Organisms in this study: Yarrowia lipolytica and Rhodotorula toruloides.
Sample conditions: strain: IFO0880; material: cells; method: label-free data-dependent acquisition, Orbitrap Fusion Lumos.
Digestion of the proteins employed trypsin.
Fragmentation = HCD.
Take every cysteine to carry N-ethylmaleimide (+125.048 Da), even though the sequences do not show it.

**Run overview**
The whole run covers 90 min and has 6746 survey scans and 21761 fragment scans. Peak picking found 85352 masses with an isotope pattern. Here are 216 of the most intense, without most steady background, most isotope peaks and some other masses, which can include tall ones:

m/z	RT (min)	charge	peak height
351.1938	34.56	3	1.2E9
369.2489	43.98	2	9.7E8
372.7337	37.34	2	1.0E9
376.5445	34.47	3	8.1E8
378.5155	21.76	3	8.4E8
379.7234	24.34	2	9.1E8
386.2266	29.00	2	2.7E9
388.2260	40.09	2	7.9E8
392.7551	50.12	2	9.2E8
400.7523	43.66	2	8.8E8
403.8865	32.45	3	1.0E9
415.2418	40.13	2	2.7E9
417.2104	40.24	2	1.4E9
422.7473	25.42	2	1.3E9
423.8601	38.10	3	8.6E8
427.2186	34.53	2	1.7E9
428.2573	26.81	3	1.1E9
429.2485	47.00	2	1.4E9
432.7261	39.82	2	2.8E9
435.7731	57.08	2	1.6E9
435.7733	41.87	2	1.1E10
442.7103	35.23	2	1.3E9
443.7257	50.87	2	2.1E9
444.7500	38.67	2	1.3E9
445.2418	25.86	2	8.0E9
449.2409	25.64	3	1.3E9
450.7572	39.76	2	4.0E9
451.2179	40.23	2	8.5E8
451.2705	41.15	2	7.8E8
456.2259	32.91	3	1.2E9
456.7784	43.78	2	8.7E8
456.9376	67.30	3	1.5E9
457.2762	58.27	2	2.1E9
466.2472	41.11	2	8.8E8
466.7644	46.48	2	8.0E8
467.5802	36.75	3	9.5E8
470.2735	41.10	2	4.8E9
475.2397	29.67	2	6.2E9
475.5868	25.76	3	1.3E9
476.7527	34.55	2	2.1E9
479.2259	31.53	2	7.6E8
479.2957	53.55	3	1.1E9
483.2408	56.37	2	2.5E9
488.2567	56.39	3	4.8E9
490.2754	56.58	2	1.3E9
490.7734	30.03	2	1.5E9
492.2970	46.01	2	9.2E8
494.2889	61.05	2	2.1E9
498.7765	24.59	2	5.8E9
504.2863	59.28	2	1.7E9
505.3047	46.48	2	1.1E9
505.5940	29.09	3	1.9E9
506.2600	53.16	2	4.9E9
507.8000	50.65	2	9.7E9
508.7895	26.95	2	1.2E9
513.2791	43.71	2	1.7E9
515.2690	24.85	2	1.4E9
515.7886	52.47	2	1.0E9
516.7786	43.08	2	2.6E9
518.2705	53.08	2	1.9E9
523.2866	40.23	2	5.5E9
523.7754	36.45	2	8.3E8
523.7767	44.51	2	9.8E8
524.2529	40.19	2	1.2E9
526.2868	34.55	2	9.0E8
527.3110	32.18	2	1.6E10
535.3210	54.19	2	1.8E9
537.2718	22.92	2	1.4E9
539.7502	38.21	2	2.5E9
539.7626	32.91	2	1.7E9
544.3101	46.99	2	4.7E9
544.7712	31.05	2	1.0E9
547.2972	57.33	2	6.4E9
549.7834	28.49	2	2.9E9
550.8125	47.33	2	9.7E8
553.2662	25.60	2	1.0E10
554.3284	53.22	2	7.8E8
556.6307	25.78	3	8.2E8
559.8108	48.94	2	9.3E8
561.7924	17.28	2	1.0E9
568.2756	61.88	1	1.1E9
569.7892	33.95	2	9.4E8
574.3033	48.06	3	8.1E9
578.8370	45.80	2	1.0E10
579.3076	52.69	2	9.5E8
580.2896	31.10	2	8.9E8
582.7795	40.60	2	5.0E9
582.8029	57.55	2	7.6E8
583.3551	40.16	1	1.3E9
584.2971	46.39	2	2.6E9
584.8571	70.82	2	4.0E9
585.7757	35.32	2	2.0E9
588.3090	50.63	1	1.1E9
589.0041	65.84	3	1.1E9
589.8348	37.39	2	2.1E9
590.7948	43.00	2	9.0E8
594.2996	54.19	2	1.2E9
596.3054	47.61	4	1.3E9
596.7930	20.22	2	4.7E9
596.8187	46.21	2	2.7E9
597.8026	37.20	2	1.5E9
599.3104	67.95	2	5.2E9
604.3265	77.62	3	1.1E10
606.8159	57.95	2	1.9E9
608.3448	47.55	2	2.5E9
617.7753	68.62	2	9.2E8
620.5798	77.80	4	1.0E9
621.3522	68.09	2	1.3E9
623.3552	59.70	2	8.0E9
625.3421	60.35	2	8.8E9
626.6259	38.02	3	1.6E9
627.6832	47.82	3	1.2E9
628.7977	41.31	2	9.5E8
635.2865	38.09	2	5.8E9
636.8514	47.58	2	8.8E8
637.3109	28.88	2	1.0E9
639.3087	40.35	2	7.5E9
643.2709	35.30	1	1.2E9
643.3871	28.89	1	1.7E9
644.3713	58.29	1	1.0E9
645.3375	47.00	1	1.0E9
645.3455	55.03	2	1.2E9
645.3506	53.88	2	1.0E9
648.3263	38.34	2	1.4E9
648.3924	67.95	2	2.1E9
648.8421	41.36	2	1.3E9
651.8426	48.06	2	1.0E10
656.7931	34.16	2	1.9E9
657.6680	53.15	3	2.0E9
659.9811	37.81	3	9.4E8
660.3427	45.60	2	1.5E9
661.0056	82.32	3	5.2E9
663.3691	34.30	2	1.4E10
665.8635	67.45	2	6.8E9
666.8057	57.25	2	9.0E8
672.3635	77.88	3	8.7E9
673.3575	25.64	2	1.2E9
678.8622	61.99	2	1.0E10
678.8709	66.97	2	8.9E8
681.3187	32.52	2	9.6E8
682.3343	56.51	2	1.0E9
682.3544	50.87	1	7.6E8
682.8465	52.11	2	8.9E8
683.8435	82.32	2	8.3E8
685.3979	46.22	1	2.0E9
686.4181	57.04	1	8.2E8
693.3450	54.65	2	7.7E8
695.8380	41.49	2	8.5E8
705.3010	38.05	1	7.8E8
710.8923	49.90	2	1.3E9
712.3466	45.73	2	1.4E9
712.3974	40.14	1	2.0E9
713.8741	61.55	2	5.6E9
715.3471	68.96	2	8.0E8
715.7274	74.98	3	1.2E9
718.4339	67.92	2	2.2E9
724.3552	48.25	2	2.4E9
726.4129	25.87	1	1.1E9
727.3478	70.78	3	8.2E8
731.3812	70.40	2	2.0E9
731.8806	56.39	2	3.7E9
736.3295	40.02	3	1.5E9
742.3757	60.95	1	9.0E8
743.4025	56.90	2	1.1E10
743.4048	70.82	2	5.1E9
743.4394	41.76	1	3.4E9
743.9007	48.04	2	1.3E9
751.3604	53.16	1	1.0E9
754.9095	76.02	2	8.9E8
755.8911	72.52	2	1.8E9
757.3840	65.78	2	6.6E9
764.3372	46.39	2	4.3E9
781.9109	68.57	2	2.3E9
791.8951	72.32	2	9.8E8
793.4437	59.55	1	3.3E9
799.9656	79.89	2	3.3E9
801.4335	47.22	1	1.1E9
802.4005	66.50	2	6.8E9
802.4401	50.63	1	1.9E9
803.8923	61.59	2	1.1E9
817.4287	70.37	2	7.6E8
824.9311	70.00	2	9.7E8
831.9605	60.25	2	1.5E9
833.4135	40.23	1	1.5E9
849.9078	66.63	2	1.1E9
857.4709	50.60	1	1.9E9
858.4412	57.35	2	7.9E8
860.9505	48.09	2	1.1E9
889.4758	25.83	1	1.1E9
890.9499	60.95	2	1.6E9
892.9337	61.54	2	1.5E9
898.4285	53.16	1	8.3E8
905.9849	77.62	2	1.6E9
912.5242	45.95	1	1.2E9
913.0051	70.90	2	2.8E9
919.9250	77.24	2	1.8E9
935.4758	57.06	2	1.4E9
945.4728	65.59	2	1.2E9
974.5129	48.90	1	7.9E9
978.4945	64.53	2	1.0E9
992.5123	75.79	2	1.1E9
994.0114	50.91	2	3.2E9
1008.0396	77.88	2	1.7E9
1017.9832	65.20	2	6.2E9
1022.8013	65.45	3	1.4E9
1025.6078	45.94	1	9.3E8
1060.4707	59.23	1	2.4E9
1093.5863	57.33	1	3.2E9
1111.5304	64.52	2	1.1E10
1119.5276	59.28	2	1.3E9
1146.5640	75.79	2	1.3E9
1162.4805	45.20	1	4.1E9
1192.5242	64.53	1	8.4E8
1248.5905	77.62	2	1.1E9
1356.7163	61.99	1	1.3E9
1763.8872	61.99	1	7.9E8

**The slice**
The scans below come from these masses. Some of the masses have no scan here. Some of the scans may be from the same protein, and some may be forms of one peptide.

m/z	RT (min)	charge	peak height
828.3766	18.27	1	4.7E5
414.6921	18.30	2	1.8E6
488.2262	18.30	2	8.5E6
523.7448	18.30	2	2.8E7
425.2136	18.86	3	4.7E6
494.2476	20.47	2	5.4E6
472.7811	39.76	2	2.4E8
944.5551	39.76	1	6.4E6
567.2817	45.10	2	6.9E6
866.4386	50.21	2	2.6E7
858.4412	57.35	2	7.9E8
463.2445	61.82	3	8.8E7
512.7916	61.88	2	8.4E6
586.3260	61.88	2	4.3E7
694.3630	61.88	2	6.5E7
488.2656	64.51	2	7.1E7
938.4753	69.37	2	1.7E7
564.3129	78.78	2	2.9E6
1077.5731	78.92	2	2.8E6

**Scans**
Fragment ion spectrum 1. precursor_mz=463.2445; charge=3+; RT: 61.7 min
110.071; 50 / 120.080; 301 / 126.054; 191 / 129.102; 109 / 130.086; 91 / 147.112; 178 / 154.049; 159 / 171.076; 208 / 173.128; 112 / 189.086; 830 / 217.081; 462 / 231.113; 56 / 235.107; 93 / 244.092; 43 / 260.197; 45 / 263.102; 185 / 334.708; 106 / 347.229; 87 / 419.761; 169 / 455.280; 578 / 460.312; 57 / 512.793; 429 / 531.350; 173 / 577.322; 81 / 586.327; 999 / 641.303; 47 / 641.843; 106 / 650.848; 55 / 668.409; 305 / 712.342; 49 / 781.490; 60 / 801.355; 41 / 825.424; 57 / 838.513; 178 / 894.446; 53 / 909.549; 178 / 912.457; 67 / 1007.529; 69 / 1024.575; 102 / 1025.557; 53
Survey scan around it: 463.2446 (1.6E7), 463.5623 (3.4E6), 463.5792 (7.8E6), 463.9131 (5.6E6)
Identified fragments: 110.071 = Imm-H, 120.080 = Imm-F, 129.102 = y1-H2O, 130.086 = y1-NH3, 147.112 = y1, 189.086 = a2, 217.081 = b2, 235.107 = int FD-CO, 244.092 = int DAG, 260.197 = y2, 263.102 = int FD, 334.708 = y6^2, 347.229 = y3, 419.761 = y8^2, 455.280 = y9^2, 460.312 = y4, 512.793 = y10^2, 531.350 = y5, 577.322 = y11-H2O^2, 586.327 = y11^2, 641.843 = y12-H2O^2, 650.848 = y12^2, 668.409 = y6, 781.490 = y7, 838.513 = y8, 909.549 = y9, 1024.575 = y10
Possible identities:
1. SEFDAGLHALSIK: 99%
From: BolA-like protein-domain containing protein (FGENESH: predicted gene_7.526, A0A0K3CII8)

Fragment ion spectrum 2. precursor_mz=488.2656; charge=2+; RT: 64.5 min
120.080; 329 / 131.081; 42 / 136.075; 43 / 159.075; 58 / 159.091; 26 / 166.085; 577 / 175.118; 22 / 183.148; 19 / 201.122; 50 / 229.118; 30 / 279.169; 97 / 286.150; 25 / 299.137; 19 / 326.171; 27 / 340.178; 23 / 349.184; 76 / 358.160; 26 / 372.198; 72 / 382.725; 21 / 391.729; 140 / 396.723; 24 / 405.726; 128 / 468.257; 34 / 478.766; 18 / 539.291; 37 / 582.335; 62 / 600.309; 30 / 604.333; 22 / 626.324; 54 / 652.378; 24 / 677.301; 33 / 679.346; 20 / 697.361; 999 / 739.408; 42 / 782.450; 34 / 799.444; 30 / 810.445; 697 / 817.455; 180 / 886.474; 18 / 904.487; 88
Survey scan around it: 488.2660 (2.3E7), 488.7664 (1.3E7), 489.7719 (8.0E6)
Identified fragments: 120.080 = Imm-F, 131.081 = a2, 159.075 = b2, 166.085 = y1, 201.122 = int LD-CO, 229.118 = int LD, 279.169 = y2, 326.171 = int PLD, 340.178 = b7-H2O^2, 349.184 = b7^2, 372.198 = b4, 396.723 = b8-H2O^2, 405.726 = b8^2, 582.335 = b6, 604.333 = y5, 679.346 = b7-H2O, 697.361 = b7, 782.450 = a8, 799.444 = y7-H2O, 810.445 = b8, 817.455 = y7, 886.474 = y8-H2O, 904.487 = y8
Possible identities:
1. ASGRPLDLF: 99%
From: Histidine biosynthesis trifunctional protein (AAT19DRAFT_11646, A0A2S9ZW91)

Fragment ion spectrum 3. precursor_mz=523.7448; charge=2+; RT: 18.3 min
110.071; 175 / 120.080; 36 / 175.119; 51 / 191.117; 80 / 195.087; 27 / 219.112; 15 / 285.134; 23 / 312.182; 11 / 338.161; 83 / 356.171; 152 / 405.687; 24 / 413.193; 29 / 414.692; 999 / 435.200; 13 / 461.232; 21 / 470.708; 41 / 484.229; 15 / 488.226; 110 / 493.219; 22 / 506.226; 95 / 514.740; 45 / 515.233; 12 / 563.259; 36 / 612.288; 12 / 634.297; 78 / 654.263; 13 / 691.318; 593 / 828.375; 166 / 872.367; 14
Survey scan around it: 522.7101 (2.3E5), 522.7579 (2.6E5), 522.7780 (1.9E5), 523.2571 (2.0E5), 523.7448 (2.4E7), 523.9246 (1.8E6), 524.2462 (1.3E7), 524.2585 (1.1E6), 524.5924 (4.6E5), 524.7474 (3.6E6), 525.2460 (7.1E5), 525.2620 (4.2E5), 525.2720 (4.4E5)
Identified fragments: 110.071 = Imm-H, 120.080 = Imm-F, 175.119 = y1, 191.117 = a2, 195.087 = int HG, 219.112 = b2, 285.134 = int FH, 338.161 = b3-H2O, 356.171 = b3, 405.687 = y7-H2O^2, 413.193 = b4, 414.692 = y7^2, 435.200 = y3, 484.229 = b5, 488.226 = y8^2, 514.740 = prec-H2O^2, 515.233 = prec-NH3^2, 563.259 = y4, 612.288 = b6, 634.297 = y5, 691.318 = y6, 828.375 = y7, 872.367 = b8
Possible identities:
1. AFHGAQMER: 99%
From: Histidine biosynthesis trifunctional protein (AAT19DRAFT_11646, A0A2S9ZW91)

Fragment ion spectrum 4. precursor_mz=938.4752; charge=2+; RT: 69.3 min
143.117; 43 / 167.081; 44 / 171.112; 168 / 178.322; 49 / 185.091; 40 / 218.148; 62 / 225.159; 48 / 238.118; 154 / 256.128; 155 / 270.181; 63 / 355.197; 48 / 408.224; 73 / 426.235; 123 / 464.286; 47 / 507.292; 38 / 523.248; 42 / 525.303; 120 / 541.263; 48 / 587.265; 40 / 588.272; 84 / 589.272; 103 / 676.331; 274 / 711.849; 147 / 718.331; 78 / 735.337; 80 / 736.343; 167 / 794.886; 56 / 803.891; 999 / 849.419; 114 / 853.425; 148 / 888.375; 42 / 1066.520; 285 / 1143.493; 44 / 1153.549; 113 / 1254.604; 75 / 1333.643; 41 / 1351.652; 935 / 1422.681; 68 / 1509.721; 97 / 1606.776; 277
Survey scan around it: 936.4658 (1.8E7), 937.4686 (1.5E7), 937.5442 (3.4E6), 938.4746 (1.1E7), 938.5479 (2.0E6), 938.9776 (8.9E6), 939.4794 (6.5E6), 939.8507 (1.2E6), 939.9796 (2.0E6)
Identified fragments: 143.117 = a2, 167.081 = int PS-H2O, 171.112 = b2, 185.091 = int PS, 218.148 = y2, 238.118 = int PSA-H2O, 256.128 = int PSA, 270.181 = b3, 355.197 = int AVPS, 464.286 = y4, 507.292 = b6-H2O, 525.303 = b6, 541.263 = int PSAPTS, 676.331 = y12^2, 711.849 = y13^2, 794.886 = y15-H2O^2, 803.891 = y15^2, 853.425 = y16^2, 1066.520 = y9, 1153.549 = y10, 1254.604 = y11, 1333.643 = y12-H2O, 1351.652 = y12, 1422.681 = y13, 1509.721 = y14, 1606.776 = y15
Possible identities:
1. VAVPSAPTSPDQFDFVAK: 99%
From: Zn(2)-C6 fungal-type domain-containing protein (AAT19DRAFT_13270, A0A2T0AE22)

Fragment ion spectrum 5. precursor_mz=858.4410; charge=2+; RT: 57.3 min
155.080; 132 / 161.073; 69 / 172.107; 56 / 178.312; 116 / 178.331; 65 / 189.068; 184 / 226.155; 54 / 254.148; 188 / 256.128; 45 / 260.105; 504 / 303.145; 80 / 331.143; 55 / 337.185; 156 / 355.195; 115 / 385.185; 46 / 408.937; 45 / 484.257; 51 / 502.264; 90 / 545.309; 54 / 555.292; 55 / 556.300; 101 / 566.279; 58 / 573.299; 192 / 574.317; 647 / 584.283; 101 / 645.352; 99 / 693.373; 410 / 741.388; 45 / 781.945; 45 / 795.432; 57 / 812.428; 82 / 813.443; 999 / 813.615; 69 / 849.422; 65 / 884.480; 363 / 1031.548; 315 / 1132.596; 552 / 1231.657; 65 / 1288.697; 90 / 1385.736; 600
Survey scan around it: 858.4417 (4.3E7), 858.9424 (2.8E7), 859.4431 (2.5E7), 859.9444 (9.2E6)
Identified fragments: 155.080 = int PG, 161.073 = a2, 189.068 = b2, 254.148 = int PGV, 256.128 = int PGT, 260.105 = b3, 303.145 = a4, 331.143 = b4, 337.185 = int PAAP, 355.195 = int PGVT, 502.264 = int PGVTF, 566.279 = b7-H2O, 573.299 = int PGVTFA, 574.317 = y6, 584.283 = b7, 645.352 = y7, 693.373 = y15^2, 795.432 = y9-H2O, 813.443 = y9, 884.480 = y10, 1031.548 = y11, 1132.596 = y12, 1231.657 = y13, 1385.736 = y15
Possible identities:
1. GMAAPGVTFAPAAPGTATK: 99%
From: D-lactate dehydratase (RHTO0S_03e08614g, A0A061AL91)

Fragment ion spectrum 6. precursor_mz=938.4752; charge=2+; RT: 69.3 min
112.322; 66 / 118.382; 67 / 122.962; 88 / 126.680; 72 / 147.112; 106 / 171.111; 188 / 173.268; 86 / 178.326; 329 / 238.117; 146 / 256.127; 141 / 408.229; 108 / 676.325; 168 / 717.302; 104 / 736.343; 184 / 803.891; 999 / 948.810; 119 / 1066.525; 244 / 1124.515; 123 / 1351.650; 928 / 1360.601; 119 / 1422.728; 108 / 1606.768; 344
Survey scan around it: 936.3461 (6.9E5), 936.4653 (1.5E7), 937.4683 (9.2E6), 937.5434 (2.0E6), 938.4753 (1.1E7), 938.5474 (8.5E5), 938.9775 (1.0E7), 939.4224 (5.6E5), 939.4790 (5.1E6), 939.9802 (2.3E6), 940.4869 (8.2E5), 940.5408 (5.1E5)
Same precursor as scan 4 and at about the same time. Shared peaks include scan 4's b2, y9, y12, y12^2, y15 and y15^2.
Identified fragments: 147.112 = y1, 171.111 = b2, 238.117 = int PSA-H2O, 256.127 = int PSA, 676.325 = y12^2, 803.891 = y15^2, 1066.525 = y9, 1351.650 = y12, 1606.768 = y15
Possible identities:
1. VAVPSAPTSPDQFDFVAK: 90%
From: Zn(2)-C6 fungal-type domain-containing protein (AAT19DRAFT_13270, A0A2T0AE22)

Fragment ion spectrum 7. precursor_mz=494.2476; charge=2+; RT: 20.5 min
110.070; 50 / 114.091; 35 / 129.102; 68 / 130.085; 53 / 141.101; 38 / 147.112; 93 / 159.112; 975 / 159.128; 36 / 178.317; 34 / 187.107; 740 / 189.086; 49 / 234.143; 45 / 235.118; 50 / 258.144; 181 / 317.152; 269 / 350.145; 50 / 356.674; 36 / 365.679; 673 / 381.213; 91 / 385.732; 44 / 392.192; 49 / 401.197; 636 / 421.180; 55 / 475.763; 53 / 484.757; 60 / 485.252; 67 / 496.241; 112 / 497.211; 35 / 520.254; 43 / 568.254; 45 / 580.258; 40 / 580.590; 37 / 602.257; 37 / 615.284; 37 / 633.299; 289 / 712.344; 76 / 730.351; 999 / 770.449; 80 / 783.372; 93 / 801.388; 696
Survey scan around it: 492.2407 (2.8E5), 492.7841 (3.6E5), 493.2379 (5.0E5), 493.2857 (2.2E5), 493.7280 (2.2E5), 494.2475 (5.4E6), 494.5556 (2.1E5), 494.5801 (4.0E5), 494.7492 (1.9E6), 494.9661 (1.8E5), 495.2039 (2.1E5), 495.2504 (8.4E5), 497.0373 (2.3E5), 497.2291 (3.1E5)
Identified fragments: 110.070 = Imm-H, 129.102 = y1-H2O, 130.085 = y1-NH3, 147.112 = y1, 159.112 = a2, 187.107 = b2, 234.143 = y2, 235.118 = int PH, 258.144 = b3, 317.152 = y5^2, 350.145 = int PHD, 356.674 = y6-H2O^2, 365.679 = y6^2, 381.213 = y3, 392.192 = y7-H2O^2, 401.197 = y7^2, 421.180 = int APHD, 496.241 = y4, 497.211 = int PHDF, 615.284 = y5-H2O, 633.299 = y5, 712.344 = y6-H2O, 730.351 = y6, 783.372 = y7-H2O, 801.388 = y7
Possible identities:
1. SVAPHDFSK: 99%
From: Uncharacterized protein (FGENESH: predicted gene_14.268, A0A0K3CQ95)

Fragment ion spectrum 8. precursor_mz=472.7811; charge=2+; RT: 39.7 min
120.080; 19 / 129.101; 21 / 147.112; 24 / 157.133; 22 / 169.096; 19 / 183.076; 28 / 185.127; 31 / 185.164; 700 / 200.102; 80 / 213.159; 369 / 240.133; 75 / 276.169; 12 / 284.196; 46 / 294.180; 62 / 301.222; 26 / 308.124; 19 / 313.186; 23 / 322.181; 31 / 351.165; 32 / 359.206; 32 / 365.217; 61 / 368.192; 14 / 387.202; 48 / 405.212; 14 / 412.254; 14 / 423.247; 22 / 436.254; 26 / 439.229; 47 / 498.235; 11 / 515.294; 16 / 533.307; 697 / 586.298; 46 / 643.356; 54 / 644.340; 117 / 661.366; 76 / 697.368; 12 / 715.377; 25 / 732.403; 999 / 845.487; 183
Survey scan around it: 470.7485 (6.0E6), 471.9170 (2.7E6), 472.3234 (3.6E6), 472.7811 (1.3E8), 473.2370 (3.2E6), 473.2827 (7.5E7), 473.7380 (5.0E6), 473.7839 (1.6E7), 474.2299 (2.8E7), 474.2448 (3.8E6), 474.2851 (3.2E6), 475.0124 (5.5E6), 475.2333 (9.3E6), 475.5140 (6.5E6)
Identified fragments: 120.080 = Imm-F, 129.101 = y1-H2O, 147.112 = y1, 157.133 = int LA-CO, 169.096 = int PA, 185.127 = int LA, 185.164 = a2, 200.102 = int AQ, 213.159 = b2, 240.133 = int PAA, 276.169 = y2-H2O, 284.196 = b3, 294.180 = y2, 313.186 = int LAQ, 365.217 = y3, 368.192 = int AQPA, 387.202 = int PAAF, 412.254 = b4, 423.247 = y8^2, 436.254 = y4, 533.307 = y5, 644.340 = y6-NH3, 661.366 = y6, 715.377 = y7-NH3, 732.403 = y7, 845.487 = y8
Possible identities:
1. VLAQPAAFK: 99%
From: Histidine biosynthesis trifunctional protein (AAT19DRAFT_11646, A0A2S9ZW91)

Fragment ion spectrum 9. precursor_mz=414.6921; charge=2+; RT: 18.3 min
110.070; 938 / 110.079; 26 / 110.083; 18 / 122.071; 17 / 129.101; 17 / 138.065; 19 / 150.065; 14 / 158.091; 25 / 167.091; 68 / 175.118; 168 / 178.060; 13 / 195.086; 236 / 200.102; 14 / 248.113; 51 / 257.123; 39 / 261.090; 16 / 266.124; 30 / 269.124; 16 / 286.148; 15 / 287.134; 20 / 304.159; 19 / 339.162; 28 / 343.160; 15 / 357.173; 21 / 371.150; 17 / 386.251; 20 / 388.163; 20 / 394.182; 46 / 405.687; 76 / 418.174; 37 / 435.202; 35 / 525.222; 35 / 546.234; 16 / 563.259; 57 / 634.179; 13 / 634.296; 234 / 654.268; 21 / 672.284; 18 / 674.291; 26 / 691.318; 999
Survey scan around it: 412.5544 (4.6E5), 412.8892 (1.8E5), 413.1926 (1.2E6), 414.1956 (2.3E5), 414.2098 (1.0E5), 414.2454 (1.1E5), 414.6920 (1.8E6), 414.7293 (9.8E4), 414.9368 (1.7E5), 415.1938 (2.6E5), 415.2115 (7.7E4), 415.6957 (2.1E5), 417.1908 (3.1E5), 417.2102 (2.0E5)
Compared with scan 3, the neutral mass is about 218.11 Da lighter. The two peak together, so the shorter may have broken off the longer in the ion source. Recurring here: scan 3's y1, y3, y4, y5 and y6. Shifted by that mass: scan 3's b4 to 195.086 (b2 here), b5 to 266.124 (b3 here), b6 to 394.182 (b4 here), b8 to 654.268 (b6 here).
Identified fragments: 110.070 = Imm-H, 158.091 = y1-NH3, 167.091 = a2, 175.118 = y1, 195.086 = b2, 200.102 = int AQ, 248.113 = b3-H2O, 257.123 = int GAQ, 261.090 = int ME, 266.124 = b3, 286.148 = y2-H2O, 287.134 = y2-NH3, 304.159 = y2, 388.163 = int GAQM, 394.182 = b4, 405.687 = prec-H2O^2, 418.174 = y3-NH3, 435.202 = y3, 525.222 = b5, 546.234 = y4-NH3, 563.259 = y4, 634.296 = y5, 654.268 = b6, 674.291 = y6-NH3, 691.318 = y6
Possible identities:
1. HGAQMER: 99%
From: Histidine biosynthesis trifunctional protein (AAT19DRAFT_11646, A0A2S9ZW91)

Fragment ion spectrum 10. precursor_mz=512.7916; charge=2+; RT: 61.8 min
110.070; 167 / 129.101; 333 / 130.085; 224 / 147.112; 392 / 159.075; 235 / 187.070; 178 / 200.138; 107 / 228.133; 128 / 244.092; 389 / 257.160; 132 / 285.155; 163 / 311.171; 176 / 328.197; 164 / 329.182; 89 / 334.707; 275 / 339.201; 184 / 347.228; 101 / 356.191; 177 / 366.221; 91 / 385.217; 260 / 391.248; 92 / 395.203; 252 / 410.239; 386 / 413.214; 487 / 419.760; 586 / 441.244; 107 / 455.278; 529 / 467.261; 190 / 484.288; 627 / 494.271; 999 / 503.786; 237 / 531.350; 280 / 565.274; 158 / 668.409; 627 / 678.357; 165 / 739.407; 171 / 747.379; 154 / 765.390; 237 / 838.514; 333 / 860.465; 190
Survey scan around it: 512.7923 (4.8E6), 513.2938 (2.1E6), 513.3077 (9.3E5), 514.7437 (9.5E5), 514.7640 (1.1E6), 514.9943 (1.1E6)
Relative to scan 1, the neutral mass is about 363.14 Da lighter. Shared peaks include that scan's y1, y3, y5, y6, y6^2, y8, y8^2 and y9^2.
Identified fragments: 110.070 = Imm-H, 129.101 = y1-H2O, 130.085 = y1-NH3, 147.112 = y1, 159.075 = a2, 187.070 = b2, 244.092 = b3, 334.707 = y6^2, 347.228 = y3, 391.248 = y7^2, 419.760 = y8^2, 455.278 = y9^2, 503.786 = prec-H2O^2, 531.350 = y5, 565.274 = b6, 668.409 = y6, 678.357 = b7, 747.379 = b8-H2O, 765.390 = b8, 838.514 = y8, 860.465 = b9-H2O
Possible identities:
1. DAGLHALSIK: 99%
From: BolA-like protein-domain containing protein (FGENESH: predicted gene_7.526, A0A0K3CII8)

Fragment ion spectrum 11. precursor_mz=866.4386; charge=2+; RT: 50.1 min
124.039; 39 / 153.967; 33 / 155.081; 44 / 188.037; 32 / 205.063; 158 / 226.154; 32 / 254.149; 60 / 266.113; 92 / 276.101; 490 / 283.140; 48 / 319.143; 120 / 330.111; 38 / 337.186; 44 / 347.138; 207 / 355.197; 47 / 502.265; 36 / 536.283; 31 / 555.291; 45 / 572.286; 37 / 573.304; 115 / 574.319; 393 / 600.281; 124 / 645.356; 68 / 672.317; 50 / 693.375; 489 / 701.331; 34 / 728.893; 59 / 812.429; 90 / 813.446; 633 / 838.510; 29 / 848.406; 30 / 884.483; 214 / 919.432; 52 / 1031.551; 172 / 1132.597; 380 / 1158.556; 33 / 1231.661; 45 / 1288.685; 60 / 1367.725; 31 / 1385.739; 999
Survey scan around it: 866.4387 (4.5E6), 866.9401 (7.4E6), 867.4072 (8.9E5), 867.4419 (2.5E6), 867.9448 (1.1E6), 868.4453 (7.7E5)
Relative to scan 5, this peptide measures about 16.00 Da heavier. The peaks in common include that scan's y7, y9, y10, y11, y12, y13, y15 and y15^2. Shifted by that mass: scan 5's b2 to 205.063, b3 to 276.101, b4 to 347.138, b7 to 600.281.
Identified fragments: 155.081 = int PG, 205.063 = b2, 254.149 = int PGV, 276.101 = b3, 283.140 = b4-CH4SO, 319.143 = a4, 337.186 = int PAAP, 347.138 = b4, 355.197 = int PGVT, 502.265 = int PGVTF, 536.283 = b7-CH4SO, 572.286 = a7, 573.304 = int PGVTFA, 574.319 = y6, 600.281 = b7, 645.356 = y7, 693.375 = y15^2, 701.331 = b8, 728.893 = y16^2, 813.446 = y9, 884.483 = y10, 919.432 = b10, 1031.551 = y11, 1132.597 = y12, 1158.556 = b13, 1231.661 = y13, 1288.685 = y14, 1367.725 = y15-H2O, 1385.739 = y15
Possible identities:
1. GM(ox)AAPGVTFAPAAPGTATK: 99%
From: D-lactate dehydratase (RHTO0S_03e08614g, A0A061AL91)

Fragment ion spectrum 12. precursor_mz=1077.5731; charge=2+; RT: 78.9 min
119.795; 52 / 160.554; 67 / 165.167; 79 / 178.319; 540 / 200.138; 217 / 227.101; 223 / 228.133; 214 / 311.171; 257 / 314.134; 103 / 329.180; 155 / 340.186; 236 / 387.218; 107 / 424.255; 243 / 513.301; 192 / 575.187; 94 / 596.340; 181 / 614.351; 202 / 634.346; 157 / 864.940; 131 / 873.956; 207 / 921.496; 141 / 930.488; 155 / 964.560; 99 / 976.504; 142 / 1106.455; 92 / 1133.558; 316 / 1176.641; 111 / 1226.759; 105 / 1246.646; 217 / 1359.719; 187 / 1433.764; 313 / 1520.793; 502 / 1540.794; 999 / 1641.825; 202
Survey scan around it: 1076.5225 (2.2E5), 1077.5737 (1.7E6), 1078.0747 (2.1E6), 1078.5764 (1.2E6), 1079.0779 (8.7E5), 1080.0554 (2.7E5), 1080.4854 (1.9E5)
Identified fragments: 200.138 = a2, 227.101 = int PE, 228.133 = b2, 311.171 = b3-H2O, 314.134 = int SPE, 329.180 = b3, 340.186 = int PEI, 424.255 = b4-H2O, 513.301 = b5, 596.340 = b6-H2O, 614.351 = b6, 634.346 = y5, 864.940 = b17-H2O^2, 873.956 = b17^2, 921.496 = y8, 930.488 = b18^2, 964.560 = b9, 1176.641 = b11, 1433.764 = b14, 1520.793 = b15, 1540.794 = y14, 1641.825 = y15
Possible identities:
1. NITLATPPRPDGSISPEIIY: 99%
From: Histidine biosynthesis trifunctional protein (AAT19DRAFT_11646, A0A2S9ZW91)

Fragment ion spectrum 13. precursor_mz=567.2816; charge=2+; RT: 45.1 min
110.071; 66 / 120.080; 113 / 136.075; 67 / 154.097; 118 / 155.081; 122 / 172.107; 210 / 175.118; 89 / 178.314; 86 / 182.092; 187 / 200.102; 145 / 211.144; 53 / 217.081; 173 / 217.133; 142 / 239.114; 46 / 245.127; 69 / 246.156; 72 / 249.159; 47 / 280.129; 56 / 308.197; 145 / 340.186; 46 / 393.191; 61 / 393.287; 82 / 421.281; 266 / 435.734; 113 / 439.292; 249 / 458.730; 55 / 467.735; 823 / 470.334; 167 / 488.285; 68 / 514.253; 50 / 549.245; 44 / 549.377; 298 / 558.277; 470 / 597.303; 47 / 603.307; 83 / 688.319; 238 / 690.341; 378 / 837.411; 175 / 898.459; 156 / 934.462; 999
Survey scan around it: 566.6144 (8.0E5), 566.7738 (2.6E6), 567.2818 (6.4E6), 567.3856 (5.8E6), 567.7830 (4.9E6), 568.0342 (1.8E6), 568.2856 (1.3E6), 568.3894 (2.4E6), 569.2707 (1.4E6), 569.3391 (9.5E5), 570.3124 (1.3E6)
Identified fragments: 120.080 = Imm-F, 172.107 = a2, 175.118 = y1, 182.092 = b2-H2O, 200.102 = b2, 217.133 = int PF-CO, 245.127 = int PF, 246.156 = y2, 280.129 = b3-NH3, 458.730 = y8-H2O^2, 467.735 = y8^2, 488.285 = y4, 558.277 = prec-H2O^2, 603.307 = y5, 690.341 = y6, 837.411 = y7, 934.462 = y8
Possible identities:
1. QAPFSDELAR: 99%
From: Histidine biosynthesis trifunctional protein (AAT19DRAFT_11646, A0A2S9ZW91)

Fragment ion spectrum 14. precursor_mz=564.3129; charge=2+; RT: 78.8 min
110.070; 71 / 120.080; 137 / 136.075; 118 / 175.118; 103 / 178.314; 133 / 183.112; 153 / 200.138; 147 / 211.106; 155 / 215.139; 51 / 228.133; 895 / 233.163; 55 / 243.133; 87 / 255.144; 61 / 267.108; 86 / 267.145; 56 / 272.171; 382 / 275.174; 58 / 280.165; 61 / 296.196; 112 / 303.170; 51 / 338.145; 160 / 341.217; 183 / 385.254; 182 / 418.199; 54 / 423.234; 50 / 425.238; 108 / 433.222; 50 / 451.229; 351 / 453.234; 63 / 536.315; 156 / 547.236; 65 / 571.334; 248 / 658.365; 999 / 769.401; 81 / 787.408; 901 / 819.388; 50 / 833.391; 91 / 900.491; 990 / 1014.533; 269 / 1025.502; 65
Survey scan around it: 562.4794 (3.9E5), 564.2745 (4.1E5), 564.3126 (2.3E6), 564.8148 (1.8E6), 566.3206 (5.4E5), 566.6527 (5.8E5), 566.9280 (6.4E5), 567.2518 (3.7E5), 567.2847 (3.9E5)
Identified fragments: 175.118 = y1, 200.138 = a2, 211.106 = b2-NH3, 215.139 = int LE-CO, 228.133 = b2, 243.133 = int LE, 255.144 = y2-NH3, 272.171 = y2, 341.217 = b3, 385.254 = y3, 453.234 = b4-NH3, 571.334 = y4, 658.365 = y5, 769.401 = y6-H2O, 787.408 = y6, 900.491 = y7, 1014.533 = y8
Possible identities:
1. LNLESWLPR: 99%
From: Endonuclease III homolog (NTH1, A0A2T0A6G1)

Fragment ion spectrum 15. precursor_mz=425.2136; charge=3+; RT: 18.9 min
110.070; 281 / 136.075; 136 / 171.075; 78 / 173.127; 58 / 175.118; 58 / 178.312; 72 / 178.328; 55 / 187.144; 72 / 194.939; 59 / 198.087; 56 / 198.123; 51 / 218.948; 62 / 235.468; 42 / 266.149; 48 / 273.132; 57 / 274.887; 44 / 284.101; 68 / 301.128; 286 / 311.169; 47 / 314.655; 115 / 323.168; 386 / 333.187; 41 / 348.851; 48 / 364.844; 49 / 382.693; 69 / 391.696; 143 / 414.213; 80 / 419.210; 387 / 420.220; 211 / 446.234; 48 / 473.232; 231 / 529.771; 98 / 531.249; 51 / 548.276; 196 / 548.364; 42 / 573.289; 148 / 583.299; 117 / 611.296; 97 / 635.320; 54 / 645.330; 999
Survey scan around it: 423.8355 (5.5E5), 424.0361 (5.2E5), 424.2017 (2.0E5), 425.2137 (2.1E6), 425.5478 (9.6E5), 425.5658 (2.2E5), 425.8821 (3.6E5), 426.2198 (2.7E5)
Identified fragments: 110.070 = Imm-H, 136.075 = Imm-Y, 175.118 = y1, 198.087 = b2-H2O, 273.132 = int YH-CO, 301.128 = int YH, 311.169 = b3-H2O, 314.655 = y6-NH3^2, 323.168 = y6^2, 333.187 = y3, 382.693 = y7-H2O^2, 391.696 = y7^2, 414.213 = int LYH, 419.210 = prec-H2O^3, 420.220 = y4, 473.232 = y8^2, 529.771 = y9^2, 531.249 = y5-NH3, 548.276 = y5, 573.289 = y10^2, 611.296 = b5-H2O, 645.330 = y6
Possible identities:
1. QSLYHPQSSAR: 99%
From: Uncharacterized protein (FGENESH: predicted gene_14.268, A0A0K3CQ95)

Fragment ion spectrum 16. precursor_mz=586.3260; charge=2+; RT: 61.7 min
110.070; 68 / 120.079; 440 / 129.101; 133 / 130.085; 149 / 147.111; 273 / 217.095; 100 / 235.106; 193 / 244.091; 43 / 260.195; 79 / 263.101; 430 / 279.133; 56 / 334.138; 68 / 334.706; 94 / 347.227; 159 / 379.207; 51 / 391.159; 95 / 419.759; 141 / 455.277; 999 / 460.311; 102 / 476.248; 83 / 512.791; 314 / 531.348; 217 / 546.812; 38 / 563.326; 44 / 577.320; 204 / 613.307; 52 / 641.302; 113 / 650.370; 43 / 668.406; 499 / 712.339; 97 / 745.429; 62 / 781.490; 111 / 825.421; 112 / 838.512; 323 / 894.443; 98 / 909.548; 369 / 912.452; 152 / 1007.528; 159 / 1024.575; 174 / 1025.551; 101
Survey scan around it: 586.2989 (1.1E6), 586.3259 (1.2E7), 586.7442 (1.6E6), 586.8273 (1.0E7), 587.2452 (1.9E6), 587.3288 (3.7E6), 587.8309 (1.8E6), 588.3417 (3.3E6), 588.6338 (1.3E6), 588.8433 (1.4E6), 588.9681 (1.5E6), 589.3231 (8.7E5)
Against scan 10, this peptide measures about 147.07 Da heavier. The two peak together, so the shorter may have broken off the longer in the ion source. The peaks in common include scan 10's y1, y3, y5, y6, y6^2, y8, y8^2 and y9^2. Shifted by that mass: scan 10's b2 to 334.138 (b3 here), b3 to 391.159 (b4 here), b6 to 712.339 (b7 here), b7 to 825.421 (b8 here), b8 to 912.452 (b9 here).
Identified fragments: 110.070 = Imm-H, 120.079 = Imm-F, 129.101 = y1-H2O, 130.085 = y1-NH3, 147.111 = y1, 235.106 = a2, 244.091 = int DAG, 260.195 = y2, 263.101 = b2, 334.138 = b3, 334.706 = y6^2, 347.227 = y3, 379.207 = int AGLH, 391.159 = b4, 419.759 = y8^2, 455.277 = y9^2, 460.311 = y4, 512.791 = y10^2, 531.348 = y5, 577.320 = prec-H2O^2, 613.307 = a6, 641.302 = b6, 668.406 = y6, 712.339 = b7, 781.490 = y7, 825.421 = b8, 838.512 = y8, 894.443 = b9-H2O, 909.548 = y9, 912.452 = b9, 1007.528 = b10-H2O, 1024.575 = y10
Possible identities:
1. FDAGLHALSIK: 99%
From: BolA-like protein-domain containing protein (FGENESH: predicted gene_7.526, A0A0K3CII8)

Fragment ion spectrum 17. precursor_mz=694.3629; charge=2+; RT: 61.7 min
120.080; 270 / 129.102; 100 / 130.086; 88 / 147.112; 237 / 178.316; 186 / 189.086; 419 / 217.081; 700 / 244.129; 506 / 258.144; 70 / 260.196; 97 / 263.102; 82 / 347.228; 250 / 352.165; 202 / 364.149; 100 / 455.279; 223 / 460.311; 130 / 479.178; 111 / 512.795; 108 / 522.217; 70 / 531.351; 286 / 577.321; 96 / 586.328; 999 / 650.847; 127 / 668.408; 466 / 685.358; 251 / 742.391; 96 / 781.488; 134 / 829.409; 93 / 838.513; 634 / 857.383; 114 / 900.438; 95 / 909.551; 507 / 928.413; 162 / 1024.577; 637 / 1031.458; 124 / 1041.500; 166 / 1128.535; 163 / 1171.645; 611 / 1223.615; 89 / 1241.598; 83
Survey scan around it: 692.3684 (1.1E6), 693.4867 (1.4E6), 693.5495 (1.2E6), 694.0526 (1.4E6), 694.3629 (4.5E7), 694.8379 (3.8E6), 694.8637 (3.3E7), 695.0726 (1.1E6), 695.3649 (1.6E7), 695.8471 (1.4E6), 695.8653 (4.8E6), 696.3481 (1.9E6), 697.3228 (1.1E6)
The same neutral mass as scan 1, at another charge and at about the same time. Recurring here: that scan's y7, y8, y9, y9^2, y10, y10^2, y11^2 and y12^2.
Identified fragments: 120.080 = Imm-F, 129.102 = y1-H2O, 130.086 = y1-NH3, 147.112 = y1, 189.086 = a2, 217.081 = b2, 260.196 = y2, 263.102 = int FD, 347.228 = y3, 364.149 = b3, 455.279 = y9^2, 460.311 = y4, 479.178 = b4, 512.795 = y10^2, 531.351 = y5, 577.321 = y11-H2O^2, 586.328 = y11^2, 650.847 = y12^2, 668.408 = y6, 685.358 = prec-H2O^2, 781.488 = y7, 838.513 = y8, 857.383 = b8, 909.551 = y9, 928.413 = b9, 1024.577 = y10, 1041.500 = b10, 1128.535 = b11, 1171.645 = y11, 1223.615 = b12-H2O
Possible identities:
1. SEFDAGLHALSIK: 99%
From: BolA-like protein-domain containing protein (FGENESH: predicted gene_7.526, A0A0K3CII8)

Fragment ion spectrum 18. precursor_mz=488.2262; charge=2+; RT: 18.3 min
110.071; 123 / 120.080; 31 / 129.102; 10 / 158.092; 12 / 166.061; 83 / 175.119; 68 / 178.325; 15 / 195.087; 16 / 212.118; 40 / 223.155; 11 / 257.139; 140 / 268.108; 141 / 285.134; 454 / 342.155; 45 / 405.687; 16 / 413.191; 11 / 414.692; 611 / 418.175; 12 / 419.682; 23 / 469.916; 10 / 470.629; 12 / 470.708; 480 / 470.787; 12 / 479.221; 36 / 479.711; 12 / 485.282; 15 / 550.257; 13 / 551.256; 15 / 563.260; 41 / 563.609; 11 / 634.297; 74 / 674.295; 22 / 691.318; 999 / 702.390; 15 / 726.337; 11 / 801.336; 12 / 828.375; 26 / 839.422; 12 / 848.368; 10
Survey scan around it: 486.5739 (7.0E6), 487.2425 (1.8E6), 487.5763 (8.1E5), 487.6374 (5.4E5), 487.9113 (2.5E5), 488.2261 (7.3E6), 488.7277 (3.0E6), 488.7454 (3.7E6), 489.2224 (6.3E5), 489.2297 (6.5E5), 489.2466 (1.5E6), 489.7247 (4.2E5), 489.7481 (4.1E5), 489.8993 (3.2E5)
Relative to scan 3, this peptide measures about 71.04 Da lighter. The two peak together, so the shorter may have broken off the longer in the ion source. Shared peaks include that scan's y1, y4, y5, y6, y7 and y7^2. Shifted by that mass: that scan's b3 to 285.134 (b2 here), b4 to 342.155 (b3 here), b5 to 413.191 (b4 here), b8 to 801.336 (b7 here).
Identified fragments: 110.071 = Imm-H, 120.080 = Imm-F, 158.092 = y1-NH3, 175.119 = y1, 195.087 = int HG, 257.139 = a2, 285.134 = b2, 342.155 = b3, 405.687 = y7-H2O^2, 413.191 = b4, 414.692 = y7^2, 418.175 = y3-NH3, 479.221 = prec-H2O^2, 479.711 = prec-NH3^2, 563.260 = y4, 634.297 = y5, 674.295 = y6-NH3, 691.318 = y6, 801.336 = b7, 828.375 = y7
Possible identities:
1. FHGAQMER: 99%
From: Histidine biosynthesis trifunctional protein (AAT19DRAFT_11646, A0A2S9ZW91)

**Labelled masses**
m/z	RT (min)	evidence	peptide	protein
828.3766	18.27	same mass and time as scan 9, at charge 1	HGAQMER	Histidine biosynthesis trifunctional protein (A0A2S9ZW91)
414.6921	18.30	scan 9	HGAQMER	Histidine biosynthesis trifunctional protein (A0A2S9ZW91)
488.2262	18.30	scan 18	FHGAQMER	Histidine biosynthesis trifunctional protein (A0A2S9ZW91)
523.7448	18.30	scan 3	AFHGAQMER	Histidine biosynthesis trifunctional protein (A0A2S9ZW91)
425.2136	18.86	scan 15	QSLYHPQSSAR	Uncharacterized protein (A0A0K3CQ95)
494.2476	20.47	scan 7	SVAPHDFSK	Uncharacterized protein (A0A0K3CQ95)
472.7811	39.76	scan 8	VLAQPAAFK	Histidine biosynthesis trifunctional protein (A0A2S9ZW91)
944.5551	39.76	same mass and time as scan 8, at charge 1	VLAQPAAFK	Histidine biosynthesis trifunctional protein (A0A2S9ZW91)
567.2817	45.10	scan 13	QAPFSDELAR	Histidine biosynthesis trifunctional protein (A0A2S9ZW91)
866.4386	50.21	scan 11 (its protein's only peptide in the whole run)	GM(ox)AAPGVTFAPAAPGTATK	D-lactate dehydratase (A0A061AL91) (rests on one peptide)
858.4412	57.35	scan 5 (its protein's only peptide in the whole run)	GMAAPGVTFAPAAPGTATK	D-lactate dehydratase (A0A061AL91) (rests on one peptide)
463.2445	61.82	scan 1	SEFDAGLHALSIK	BolA-like protein-domain containing protein (A0A0K3CII8)
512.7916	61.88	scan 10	DAGLHALSIK	BolA-like protein-domain containing protein (A0A0K3CII8)
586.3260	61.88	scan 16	FDAGLHALSIK	BolA-like protein-domain containing protein (A0A0K3CII8)
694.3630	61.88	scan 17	SEFDAGLHALSIK	BolA-like protein-domain containing protein (A0A0K3CII8)
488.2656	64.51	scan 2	ASGRPLDLF	Histidine biosynthesis trifunctional protein (A0A2S9ZW91)
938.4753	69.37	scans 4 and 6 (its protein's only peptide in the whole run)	VAVPSAPTSPDQFDFVAK	Zn(2)-C6 fungal-type domain-containing protein (A0A2T0AE22) (rests on one peptide)
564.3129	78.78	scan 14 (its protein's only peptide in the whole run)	LNLESWLPR	NTH1 (rests on one peptide)
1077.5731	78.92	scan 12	NITLATPPRPDGSISPEIIY	Histidine biosynthesis trifunctional protein (A0A2S9ZW91)

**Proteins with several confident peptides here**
- Scans 1, 10, 16 and 17: 3 peptides of BolA-like protein-domain containing protein (FGENESH: predicted gene_7.526, A0A0K3CII8). These scans cover residues 113-125 of its 138 residues.
- Scans 2, 3, 8, 9, 12, 13 and 18: 7 peptides of Histidine biosynthesis trifunctional protein (AAT19DRAFT_11646, A0A2S9ZW91). These scans cover residues 140-148, 159-167, 503-512, 530-538 and 592-611 of its 878 residues.
- Scans 7 and 15: 2 peptides of Uncharacterized protein (FGENESH: predicted gene_14.268, A0A0K3CQ95). These scans cover residues 757-767 and 1291-1299 of its 2058 residues.